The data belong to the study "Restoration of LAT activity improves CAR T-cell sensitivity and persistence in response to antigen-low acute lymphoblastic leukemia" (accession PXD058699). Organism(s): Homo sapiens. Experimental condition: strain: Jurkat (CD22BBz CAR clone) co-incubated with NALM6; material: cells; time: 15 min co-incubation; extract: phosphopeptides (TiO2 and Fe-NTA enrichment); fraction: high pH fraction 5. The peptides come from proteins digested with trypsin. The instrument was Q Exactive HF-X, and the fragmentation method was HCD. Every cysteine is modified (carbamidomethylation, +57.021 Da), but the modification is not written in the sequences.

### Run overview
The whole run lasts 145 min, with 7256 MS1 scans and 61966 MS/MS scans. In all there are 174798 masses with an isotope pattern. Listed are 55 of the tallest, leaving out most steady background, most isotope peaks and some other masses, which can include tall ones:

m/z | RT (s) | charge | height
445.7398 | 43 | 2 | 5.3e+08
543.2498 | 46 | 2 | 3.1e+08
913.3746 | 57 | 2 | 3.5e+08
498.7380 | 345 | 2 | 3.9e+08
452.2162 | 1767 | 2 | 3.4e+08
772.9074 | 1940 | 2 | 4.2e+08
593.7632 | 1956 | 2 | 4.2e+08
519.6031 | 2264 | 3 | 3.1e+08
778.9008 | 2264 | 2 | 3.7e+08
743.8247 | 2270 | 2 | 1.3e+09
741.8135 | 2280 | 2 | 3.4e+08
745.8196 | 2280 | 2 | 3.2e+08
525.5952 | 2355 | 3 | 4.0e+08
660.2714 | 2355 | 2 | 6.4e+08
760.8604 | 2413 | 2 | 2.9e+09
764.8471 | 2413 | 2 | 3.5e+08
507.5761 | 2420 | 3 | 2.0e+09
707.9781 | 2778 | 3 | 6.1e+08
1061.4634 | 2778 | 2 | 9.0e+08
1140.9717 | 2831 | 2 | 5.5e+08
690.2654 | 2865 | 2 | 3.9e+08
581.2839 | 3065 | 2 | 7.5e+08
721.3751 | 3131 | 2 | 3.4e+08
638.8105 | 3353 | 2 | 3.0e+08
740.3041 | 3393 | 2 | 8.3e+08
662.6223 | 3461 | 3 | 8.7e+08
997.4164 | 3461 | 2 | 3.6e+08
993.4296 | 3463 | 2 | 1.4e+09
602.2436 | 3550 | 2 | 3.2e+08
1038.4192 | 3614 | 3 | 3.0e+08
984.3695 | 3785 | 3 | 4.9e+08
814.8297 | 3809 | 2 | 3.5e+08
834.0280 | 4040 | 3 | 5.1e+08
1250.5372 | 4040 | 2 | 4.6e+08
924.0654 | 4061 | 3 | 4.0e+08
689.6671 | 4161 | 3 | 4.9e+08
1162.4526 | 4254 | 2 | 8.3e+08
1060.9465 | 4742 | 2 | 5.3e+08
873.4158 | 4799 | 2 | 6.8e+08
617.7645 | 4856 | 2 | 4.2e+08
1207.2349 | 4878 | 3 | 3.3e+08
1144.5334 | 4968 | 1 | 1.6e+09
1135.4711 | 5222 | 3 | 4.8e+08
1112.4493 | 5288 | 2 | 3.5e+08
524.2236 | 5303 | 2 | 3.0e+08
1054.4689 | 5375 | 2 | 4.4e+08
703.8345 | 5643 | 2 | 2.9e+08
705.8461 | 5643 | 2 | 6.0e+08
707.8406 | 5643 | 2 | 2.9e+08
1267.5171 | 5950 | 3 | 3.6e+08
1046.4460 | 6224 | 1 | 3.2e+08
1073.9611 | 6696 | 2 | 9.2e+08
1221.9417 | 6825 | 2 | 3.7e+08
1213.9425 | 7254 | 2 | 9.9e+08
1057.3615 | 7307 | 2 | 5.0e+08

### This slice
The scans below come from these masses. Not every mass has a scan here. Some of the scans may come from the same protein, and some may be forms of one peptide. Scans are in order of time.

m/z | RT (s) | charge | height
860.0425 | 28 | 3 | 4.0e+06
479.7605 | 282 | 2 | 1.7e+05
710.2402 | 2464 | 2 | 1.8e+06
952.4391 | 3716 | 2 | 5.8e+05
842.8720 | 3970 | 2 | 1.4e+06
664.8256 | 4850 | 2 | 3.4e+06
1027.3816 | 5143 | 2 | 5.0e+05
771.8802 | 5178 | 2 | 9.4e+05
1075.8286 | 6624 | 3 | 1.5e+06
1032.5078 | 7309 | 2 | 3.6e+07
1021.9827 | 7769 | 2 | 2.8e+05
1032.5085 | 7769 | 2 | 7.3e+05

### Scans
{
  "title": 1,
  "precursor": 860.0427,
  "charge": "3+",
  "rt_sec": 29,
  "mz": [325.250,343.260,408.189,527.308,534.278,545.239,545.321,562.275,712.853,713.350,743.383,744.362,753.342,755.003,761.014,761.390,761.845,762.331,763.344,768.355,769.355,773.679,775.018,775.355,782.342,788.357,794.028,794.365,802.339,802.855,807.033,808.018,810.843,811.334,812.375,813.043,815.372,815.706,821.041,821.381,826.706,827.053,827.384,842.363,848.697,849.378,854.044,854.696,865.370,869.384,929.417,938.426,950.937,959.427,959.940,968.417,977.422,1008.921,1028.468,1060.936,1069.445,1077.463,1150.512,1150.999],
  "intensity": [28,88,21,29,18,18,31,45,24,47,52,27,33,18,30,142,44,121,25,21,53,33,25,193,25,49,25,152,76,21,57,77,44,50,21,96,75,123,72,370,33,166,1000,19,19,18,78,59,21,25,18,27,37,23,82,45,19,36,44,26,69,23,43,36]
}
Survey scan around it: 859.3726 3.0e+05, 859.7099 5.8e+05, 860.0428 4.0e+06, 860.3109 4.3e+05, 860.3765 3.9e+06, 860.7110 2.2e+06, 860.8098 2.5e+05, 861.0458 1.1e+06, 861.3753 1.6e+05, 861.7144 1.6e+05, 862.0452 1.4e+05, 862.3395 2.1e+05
Fragment matches: 325.250 (y2-H2O), 343.260 (y2), 408.189 (b5-NH3), 527.308 (y4-H2O), 534.278 (a6), 545.239 (b6-NH3), 545.321 (y4), 562.275 (b6), 743.383 (y6-H2O), 744.362 (y6-NH3), 761.390 (y6), 768.355 (b16++), 802.855 (b17-H3PO4++), 808.018 (y22+++), 827.384 (precursor-H3PO4+++), 849.378 (b9), 854.044 (precursor-H2O+++), 865.370 (y15++), 959.940 (y18-H3PO4++), 968.417 (b20-H3PO4++), 1008.921 (y18++), 1028.468 (y19-H3PO4++), 1060.936 (b21++), 1069.445 (b22-H3PO4++), 1077.463 (y19++), 1150.512 (b23-H3PO4++)
Candidates, best first: {"VGPGNHGTEGSGGER[Label:13C(6)]HS[Phospho]DTDSDR[Label:13C(6)]R[Label:13C(6)]": "45%", "VGPGNHGTEGSGGER[Label:13C(6)]HSDTDS[Phospho]DR[Label:13C(6)]R[Label:13C(6)]": "20%", "VGPGNHGTEGSGGER[Label:13C(6)]HSDT[Phospho]DSDR[Label:13C(6)]R[Label:13C(6)]": "15%", "VGPGNHGTEGS[Phospho]GGER[Label:13C(6)]HSDTDSDR[Label:13C(6)]R[Label:13C(6)]": "10%"}
The peaks do not settle the modification site.

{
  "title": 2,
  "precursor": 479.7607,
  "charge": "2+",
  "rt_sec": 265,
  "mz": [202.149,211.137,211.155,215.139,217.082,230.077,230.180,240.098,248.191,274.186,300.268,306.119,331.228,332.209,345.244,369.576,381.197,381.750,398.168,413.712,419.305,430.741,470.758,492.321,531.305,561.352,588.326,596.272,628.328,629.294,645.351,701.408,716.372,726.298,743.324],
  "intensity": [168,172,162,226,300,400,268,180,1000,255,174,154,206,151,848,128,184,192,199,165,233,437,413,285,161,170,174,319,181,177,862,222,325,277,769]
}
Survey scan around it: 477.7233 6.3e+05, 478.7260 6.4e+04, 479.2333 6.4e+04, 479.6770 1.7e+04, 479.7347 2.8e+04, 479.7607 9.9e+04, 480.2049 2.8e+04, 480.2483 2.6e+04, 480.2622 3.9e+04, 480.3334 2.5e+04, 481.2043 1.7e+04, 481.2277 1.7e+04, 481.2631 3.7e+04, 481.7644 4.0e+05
Fragment matches: 230.180 (y2-H2O), 240.098 (b2-H2O), 248.191 (y2), 345.244 (y3), 470.758 (precursor-H2O++), 588.326 (y5), 596.272 (b5-H2O), 701.408 (y6)
Candidates, best first: {"QELNEPPK[Label:2H(4)]": "99%"}

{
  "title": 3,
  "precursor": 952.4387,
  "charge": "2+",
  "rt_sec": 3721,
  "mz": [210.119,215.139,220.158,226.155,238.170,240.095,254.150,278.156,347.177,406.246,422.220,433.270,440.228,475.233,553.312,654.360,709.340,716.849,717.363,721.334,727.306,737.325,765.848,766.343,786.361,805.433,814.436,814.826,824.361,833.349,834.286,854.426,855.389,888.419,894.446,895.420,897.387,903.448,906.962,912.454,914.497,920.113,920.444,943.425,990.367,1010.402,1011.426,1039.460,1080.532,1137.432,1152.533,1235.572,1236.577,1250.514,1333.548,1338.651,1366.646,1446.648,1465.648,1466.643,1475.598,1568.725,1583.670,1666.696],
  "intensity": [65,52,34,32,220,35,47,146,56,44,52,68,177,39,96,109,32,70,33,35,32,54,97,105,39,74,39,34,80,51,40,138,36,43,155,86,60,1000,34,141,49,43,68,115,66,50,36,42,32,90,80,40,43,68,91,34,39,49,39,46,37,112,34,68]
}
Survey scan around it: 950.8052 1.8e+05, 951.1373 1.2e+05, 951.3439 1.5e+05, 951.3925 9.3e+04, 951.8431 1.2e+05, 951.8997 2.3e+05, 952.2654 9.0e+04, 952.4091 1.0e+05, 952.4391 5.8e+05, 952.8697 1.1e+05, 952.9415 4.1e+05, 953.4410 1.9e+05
Fragment matches: 215.139 (int. LT), 220.158 (y2-H2O), 238.170 (y2), 278.156 (b2), 347.177 (b3-H3PO4), 422.220 (y4-H2O), 440.228 (y4), 475.233 (b4-H3PO4), 553.312 (y5), 654.360 (y6), 903.448 (precursor-H3PO4++), 943.425 (precursor-H2O++), 990.367 (b8), 1039.460 (b9-H3PO4), 1137.432 (b9), 1152.533 (b10-H3PO4), 1250.514 (b10), 1333.548 (b11-H2O), 1446.648 (b12-H2O), 1568.725 (b14-H3PO4), 1666.696 (b14)
Candidates, best first: {"R[Label:13C(6)]DS[Phospho]QSSNEFLTISDSK[Label:2H(4)]": "75%", "R[Label:13C(6)]DSQS[Phospho]SNEFLTISDSK[Label:2H(4)]": "10%", "R[Label:13C(6)]DSQSS[Phospho]NEFLTISDSK[Label:2H(4)]": "10%"}
The peaks do not settle the modification site.

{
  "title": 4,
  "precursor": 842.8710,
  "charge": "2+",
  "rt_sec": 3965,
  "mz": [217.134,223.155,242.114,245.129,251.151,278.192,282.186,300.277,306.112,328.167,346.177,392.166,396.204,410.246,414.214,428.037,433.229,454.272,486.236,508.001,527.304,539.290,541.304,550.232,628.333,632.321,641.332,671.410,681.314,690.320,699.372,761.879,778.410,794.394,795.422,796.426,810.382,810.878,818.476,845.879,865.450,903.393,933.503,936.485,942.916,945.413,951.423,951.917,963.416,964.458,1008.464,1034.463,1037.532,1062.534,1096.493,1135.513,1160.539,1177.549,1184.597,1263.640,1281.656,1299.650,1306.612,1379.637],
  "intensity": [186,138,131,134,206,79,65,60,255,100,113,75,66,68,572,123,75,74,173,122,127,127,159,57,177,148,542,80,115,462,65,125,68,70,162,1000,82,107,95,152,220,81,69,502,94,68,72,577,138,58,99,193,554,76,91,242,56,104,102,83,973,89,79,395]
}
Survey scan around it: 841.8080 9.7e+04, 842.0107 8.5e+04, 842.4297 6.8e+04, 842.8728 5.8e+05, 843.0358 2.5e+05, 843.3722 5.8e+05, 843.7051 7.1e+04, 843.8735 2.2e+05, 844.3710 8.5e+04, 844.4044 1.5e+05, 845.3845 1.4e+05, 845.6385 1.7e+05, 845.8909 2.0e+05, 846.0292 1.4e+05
Fragment matches: 217.134 (int. PF-CO), 242.114 (b3-CH4SO), 245.129 (int. PF), 306.112 (b3), 328.167 (int. PFT-H2O), 346.177 (int. PFT), 392.166 (int. M[Oxidation]PF), 433.229 (y9-H3PO4++), 454.272 (y4), 486.236 (b5-CH4SO), 541.304 (y5), 550.232 (b5), 628.333 (y6), 641.332 (y13-H3PO4++), 681.314 (y13-H2O++), 690.320 (y13++), 699.372 (y7), 778.410 (y8-H2O), 796.426 (y8), 865.450 (y9-H3PO4), 936.485 (y10-H3PO4), 945.413 (y9-H2O), 963.416 (y9), 1034.463 (y10), 1037.532 (y11-H3PO4), 1135.513 (y11), 1184.597 (y12-H3PO4), 1281.656 (y13-H3PO4), 1379.637 (y13)
Candidates, best first: {"SAM[Oxidation]PFTAS[Phospho]PASSTTAR[Label:13C(6)]": "99%"}

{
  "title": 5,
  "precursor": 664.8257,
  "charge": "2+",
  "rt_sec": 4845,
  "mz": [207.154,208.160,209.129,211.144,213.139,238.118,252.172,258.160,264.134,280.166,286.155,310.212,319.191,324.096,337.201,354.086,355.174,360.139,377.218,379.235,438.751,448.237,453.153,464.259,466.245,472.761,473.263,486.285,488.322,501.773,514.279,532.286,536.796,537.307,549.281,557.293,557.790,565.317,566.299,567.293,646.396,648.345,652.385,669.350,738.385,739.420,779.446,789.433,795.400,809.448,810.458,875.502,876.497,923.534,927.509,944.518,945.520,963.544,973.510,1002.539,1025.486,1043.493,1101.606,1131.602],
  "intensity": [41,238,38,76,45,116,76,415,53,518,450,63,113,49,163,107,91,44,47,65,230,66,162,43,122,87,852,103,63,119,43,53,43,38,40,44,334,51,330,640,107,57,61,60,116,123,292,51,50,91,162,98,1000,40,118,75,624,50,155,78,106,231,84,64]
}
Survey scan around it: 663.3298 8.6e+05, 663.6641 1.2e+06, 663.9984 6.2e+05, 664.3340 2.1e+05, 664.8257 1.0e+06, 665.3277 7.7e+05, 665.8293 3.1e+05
Fragment matches: 208.160 (y2), 211.144 (int. PL), 258.160 (a2), 286.155 (b2), 310.212 (int. PLV), 319.191 (y3-H2O), 337.201 (y3), 354.086 (int. WS[Phospho]), 355.174 (b3-H3PO4), 360.139 (int. TEE), 438.751 (y8++), 448.237 (y4-H2O), 453.153 (b3), 466.245 (y4), 473.263 (y9-H3PO4++), 549.281 (y5-H2O), 565.317 (b5-H3PO4), 566.299 (y10-H3PO4++), 567.293 (y5), 648.345 (y6-H2O), 779.446 (y7), 876.497 (y8), 945.520 (y9-H3PO4), 1025.486 (y9-H2O), 1043.493 (y9), 1131.602 (y10-H3PO4)
Candidates, best first: {"VWS[Phospho]PLVTEEGK[Label:2H(4)]": "99%"}

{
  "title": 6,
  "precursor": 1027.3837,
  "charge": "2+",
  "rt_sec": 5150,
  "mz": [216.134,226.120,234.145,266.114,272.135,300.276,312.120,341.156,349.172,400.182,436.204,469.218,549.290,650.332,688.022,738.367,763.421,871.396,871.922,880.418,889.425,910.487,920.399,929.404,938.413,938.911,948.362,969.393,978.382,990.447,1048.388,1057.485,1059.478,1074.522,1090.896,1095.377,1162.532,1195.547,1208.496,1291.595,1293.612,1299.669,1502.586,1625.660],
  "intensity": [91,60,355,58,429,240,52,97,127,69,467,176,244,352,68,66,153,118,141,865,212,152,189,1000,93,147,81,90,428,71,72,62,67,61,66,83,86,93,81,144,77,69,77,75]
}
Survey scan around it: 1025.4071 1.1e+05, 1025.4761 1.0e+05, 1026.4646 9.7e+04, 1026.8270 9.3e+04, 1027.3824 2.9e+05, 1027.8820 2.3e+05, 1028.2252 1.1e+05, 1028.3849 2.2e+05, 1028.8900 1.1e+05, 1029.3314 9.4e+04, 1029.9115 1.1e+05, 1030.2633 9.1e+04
Fragment matches: 216.134 (y2-H2O), 234.145 (y2), 272.135 (b2), 341.156 (b3-H3PO4), 349.172 (y3), 436.204 (y4), 469.218 (b4-H3PO4), 549.290 (y5), 650.332 (y6), 763.421 (y7), 910.487 (y8), 978.382 (precursor-H3PO4++)
Candidates, best first: {"RDS[Phospho]QS[Phospho]S[Phospho]NEFLTISDSK": "90%"}

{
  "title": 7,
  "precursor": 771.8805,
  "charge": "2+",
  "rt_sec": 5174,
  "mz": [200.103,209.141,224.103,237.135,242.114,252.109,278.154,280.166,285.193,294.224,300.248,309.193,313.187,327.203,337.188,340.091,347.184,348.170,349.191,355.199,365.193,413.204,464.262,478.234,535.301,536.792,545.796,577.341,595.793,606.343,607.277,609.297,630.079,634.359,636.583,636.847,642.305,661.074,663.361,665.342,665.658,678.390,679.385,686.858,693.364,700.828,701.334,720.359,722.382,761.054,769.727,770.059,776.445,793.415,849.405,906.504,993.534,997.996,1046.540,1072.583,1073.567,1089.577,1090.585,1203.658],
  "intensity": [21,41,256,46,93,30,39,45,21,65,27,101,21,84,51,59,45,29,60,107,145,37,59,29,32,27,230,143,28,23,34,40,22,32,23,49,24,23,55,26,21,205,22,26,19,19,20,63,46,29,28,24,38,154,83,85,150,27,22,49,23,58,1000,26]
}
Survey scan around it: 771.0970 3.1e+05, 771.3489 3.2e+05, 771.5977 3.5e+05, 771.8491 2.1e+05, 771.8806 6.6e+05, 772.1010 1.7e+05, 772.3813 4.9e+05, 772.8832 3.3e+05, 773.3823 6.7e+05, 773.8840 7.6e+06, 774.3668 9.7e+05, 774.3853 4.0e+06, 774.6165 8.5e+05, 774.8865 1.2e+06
Fragment matches: 242.114 (b3-H3PO4), 294.224 (y2), 340.091 (b3), 355.199 (b4-H3PO4), 413.204 (int. PSLD), 536.792 (y10-H2O++), 545.796 (y10++), 577.341 (y5), 636.847 (y12-H3PO4++), 678.390 (y6), 793.415 (y7), 906.504 (y8), 993.534 (y9), 1072.583 (y10-H2O), 1073.567 (y10-NH3), 1090.585 (y10)
Candidates, best first: {"ATS[Phospho]LPSLDTPGELR[Label:13C(6)]": "80%", "AT[Phospho]SLPSLDTPGELR[Label:13C(6)]": "20%"}
The peaks do not settle the modification site.

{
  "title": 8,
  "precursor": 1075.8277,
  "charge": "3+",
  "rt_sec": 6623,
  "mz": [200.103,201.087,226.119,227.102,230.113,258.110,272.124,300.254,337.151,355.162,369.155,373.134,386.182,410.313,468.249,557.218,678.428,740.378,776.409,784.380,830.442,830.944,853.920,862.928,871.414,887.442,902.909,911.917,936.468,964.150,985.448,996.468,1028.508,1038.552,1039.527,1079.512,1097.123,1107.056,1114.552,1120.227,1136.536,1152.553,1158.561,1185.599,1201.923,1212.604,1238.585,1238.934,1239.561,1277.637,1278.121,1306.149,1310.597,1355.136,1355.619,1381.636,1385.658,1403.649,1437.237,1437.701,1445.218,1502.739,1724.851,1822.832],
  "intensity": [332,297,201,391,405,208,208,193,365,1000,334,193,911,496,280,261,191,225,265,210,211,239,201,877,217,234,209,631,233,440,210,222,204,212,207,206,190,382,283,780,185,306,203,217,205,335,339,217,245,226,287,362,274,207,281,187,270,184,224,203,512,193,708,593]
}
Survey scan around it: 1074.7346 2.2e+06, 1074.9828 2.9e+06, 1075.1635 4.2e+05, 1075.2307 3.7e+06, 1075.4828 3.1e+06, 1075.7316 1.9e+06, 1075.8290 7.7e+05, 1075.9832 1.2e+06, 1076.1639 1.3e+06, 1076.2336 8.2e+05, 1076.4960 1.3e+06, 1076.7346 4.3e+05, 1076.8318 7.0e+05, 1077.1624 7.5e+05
Fragment matches: 200.103 (b2), 201.087 (int. EA), 258.110 (int. GEA), 369.155 (b3-NH3), 386.182 (b3), 410.313 (y3), 557.218 (b5-NH3), 678.428 (y6-H3PO4), 776.409 (y6), 784.380 (b7), 862.928 (y18-H3PO4++), 902.909 (y18-H2O++), 911.917 (y18++), 936.468 (y19-H3PO4++), 985.448 (y19++), 1038.552 (y10-H3PO4), 1079.512 (y9), 1136.536 (y10), 1238.585 (b11-H2O), 1239.561 (b11-NH3), 1277.637 (y25-H3PO4++), 1306.149 (y26-H3PO4++), 1310.597 (y12), 1355.136 (y26++), 1381.636 (y13), 1385.658 (b12-H2O), 1403.649 (b12), 1724.851 (y18-H3PO4), 1822.832 (y18)
Candidates, best first: {"QAWMGPICQLAFPGTGEASSGSTDAQS[Phospho]PK[Label:2H(4)]R[Label:13C(6)]": "90%"}

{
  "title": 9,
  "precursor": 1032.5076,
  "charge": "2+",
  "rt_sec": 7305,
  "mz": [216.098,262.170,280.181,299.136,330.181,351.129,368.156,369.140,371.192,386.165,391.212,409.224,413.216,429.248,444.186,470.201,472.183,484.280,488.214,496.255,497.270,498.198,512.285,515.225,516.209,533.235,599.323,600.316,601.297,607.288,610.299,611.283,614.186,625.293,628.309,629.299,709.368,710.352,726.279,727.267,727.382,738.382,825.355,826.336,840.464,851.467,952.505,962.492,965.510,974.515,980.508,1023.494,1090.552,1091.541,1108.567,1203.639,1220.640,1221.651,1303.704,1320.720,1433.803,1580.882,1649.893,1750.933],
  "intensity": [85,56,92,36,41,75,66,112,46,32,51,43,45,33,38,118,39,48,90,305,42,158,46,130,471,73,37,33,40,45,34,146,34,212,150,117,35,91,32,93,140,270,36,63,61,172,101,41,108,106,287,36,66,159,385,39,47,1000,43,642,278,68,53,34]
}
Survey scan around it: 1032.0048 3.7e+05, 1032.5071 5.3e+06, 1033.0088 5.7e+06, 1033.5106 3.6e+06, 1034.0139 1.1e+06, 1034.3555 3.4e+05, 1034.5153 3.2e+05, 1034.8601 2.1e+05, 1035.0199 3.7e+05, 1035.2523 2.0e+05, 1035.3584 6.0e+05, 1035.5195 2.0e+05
Fragment matches: 216.098 (b2), 262.170 (y2-H2O), 280.181 (y2), 299.136 (b3-H2O), 371.192 (int. LQE), 386.165 (b4-H3PO4), 391.212 (y3-H2O), 409.224 (y3), 484.280 (int. LQEI), 496.255 (y4), 533.235 (b5-H3PO4), 607.288 (y5-H2O), 614.186 (b5-NH3), 625.293 (y5), 726.279 (b6-H2O), 727.267 (b6-NH3), 738.382 (y6), 825.355 (b7-H2O), 826.336 (b7-NH3), 851.467 (y7), 962.492 (y8-H2O), 980.508 (y8), 1023.494 (precursor-H2O++), 1090.552 (y9-H2O), 1091.541 (y9-NH3), 1108.567 (y9), 1203.639 (y10-H2O), 1221.651 (y10), 1303.704 (y11-NH3), 1320.720 (y11), 1433.803 (y12), 1580.882 (y13), 1649.893 (y14-H3PO4), 1750.933 (y15-H3PO4)
Candidates, best first: {"QSTS[Phospho]FLVLQEILESEEK[Label:2H(4)]": "80%", "QST[Phospho]SFLVLQEILESEEK[Label:2H(4)]": "15%"}
The peaks do not settle the modification site.

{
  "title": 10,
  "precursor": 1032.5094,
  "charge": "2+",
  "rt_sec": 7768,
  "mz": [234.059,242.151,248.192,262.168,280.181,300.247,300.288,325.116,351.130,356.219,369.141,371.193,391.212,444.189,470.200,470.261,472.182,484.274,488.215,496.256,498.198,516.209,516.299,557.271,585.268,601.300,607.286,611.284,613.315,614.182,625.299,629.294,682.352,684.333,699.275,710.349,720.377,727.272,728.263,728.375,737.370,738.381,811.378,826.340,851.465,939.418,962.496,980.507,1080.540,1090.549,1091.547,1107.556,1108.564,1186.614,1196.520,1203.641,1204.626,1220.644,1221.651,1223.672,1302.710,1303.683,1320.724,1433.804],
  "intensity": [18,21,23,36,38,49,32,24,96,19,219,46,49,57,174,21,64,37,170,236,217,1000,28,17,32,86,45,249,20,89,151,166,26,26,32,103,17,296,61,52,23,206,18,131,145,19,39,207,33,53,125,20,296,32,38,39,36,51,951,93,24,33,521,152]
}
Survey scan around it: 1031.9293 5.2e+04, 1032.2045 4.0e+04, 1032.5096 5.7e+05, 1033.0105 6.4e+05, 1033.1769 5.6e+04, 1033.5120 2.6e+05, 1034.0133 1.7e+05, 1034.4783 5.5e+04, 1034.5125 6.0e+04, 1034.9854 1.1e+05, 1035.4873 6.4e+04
Fragment matches: 242.151 (int. LQ), 262.168 (y2-H2O), 280.181 (y2), 356.219 (int. EIL), 371.193 (int. LQE), 391.212 (y3-H2O), 470.261 (int. VLQE), 484.274 (int. LQEI), 496.256 (y4), 607.286 (y5-H2O), 614.182 (b5-NH3), 625.299 (y5), 720.377 (y6-H2O), 727.272 (b6-NH3), 738.381 (y6), 826.340 (b7-NH3), 851.465 (y7), 939.418 (b8-NH3), 962.496 (y8-H2O), 980.507 (y8), 1090.549 (y9-H2O), 1091.547 (y9-NH3), 1108.564 (y9), 1196.520 (b10-NH3), 1203.641 (y10-H2O), 1204.626 (y10-NH3), 1221.651 (y10), 1302.710 (y11-H2O), 1303.683 (y11-NH3), 1320.724 (y11), 1433.804 (y12)
Candidates, best first: {"QSTS[Phospho]FLVLQEILESEEK[Label:2H(4)]": "50%", "QST[Phospho]SFLVLQEILESEEK[Label:2H(4)]": "30%", "QS[Phospho]TSFLVLQEILESEEK[Label:2H(4)]": "20%"}
The peaks do not settle the modification site.

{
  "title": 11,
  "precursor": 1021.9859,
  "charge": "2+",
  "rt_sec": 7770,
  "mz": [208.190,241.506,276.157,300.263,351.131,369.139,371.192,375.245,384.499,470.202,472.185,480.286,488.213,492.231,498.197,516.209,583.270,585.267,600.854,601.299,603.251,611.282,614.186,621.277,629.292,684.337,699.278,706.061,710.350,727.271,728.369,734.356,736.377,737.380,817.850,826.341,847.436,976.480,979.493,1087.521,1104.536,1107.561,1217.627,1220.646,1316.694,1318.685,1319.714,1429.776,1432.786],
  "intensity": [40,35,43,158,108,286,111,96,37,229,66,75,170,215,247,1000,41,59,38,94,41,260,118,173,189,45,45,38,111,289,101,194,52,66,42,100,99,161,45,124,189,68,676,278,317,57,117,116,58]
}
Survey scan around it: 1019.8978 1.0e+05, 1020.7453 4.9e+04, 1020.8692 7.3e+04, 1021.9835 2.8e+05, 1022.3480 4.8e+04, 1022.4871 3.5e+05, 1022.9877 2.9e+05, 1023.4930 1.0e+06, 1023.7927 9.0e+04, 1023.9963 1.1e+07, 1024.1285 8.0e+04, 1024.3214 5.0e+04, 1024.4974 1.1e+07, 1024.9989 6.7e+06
Fragment matches: 276.157 (y2), 369.139 (b4-H3PO4), 371.192 (int. LQE), 492.231 (y4), 516.209 (b5-H3PO4), 614.186 (b5), 621.277 (y5), 629.292 (b6-H3PO4), 699.278 (a6), 727.271 (b6), 728.369 (b7-H3PO4), 734.356 (y6), 826.341 (b7), 847.436 (y7), 976.480 (y8), 1087.521 (y9-NH3), 1104.536 (y9), 1217.627 (y10), 1316.694 (y11), 1429.776 (y12)
Candidates, best first: {"[Gln->pyro-Glu]-QSTS[Phospho]FLVLQEILESEEK": "65%", "[Gln->pyro-Glu]-QS[Phospho]TSFLVLQEILESEEK": "20%", "[Gln->pyro-Glu]-QST[Phospho]SFLVLQEILESEEK": "15%"}
The peaks do not settle the modification site.

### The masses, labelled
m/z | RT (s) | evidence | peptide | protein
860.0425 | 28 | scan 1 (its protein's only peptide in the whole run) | VGPGNHGTEGSGGER[Label:13C(6)]HS[Phospho]DTDSDR[Label:13C(6)]R[Label:13C(6)] (site uncertain) | SEC62 (rests on one peptide)
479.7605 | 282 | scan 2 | QELNEPPK[Label:2H(4)] | PDLIM1
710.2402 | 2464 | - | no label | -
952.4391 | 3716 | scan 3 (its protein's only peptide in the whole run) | R[Label:13C(6)]DS[Phospho]QSSNEFLTISDSK[Label:2H(4)] (site uncertain) | BMP2K (rests on one peptide)
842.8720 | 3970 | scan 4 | SAM[Oxidation]PFTAS[Phospho]PASSTTAR[Label:13C(6)] | PDLIM1
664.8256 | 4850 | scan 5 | VWS[Phospho]PLVTEEGK[Label:2H(4)] | PDLIM1
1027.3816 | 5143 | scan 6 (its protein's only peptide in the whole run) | RDS[Phospho]QS[Phospho]S[Phospho]NEFLTISDSK | BMP2K (rests on one peptide)
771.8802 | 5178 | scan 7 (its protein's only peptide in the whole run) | ATS[Phospho]LPSLDTPGELR[Label:13C(6)] (site uncertain) | DOK3 (rests on one peptide)
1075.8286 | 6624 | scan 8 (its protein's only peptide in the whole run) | QAWMGPICQLAFPGTGEASSGSTDAQS[Phospho]PK[Label:2H(4)]R[Label:13C(6)] | DOK3 (rests on one peptide)
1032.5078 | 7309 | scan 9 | QSTS[Phospho]FLVLQEILESEEK[Label:2H(4)] (site uncertain) | PDLIM1
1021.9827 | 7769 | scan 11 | [Gln->pyro-Glu]-QSTS[Phospho]FLVLQEILESEEK (site uncertain) | PDLIM1
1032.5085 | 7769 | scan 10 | QSTS[Phospho]FLVLQEILESEEK[Label:2H(4)] (site uncertain) | PDLIM1

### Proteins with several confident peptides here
- Scans 2, 4, 5, 9, 10 and 11: 4 peptides of PDZ and LIM domain protein 1 (PDLIM1, O00151). These scans cover residues 88-98, 123-138 and 204-228 of its 329 residues.
- Scans 7 and 8: 2 peptides of Docking protein 3 (DOK3, Q7L591). These scans cover residues 168-197 and 328-341 of its 496 residues.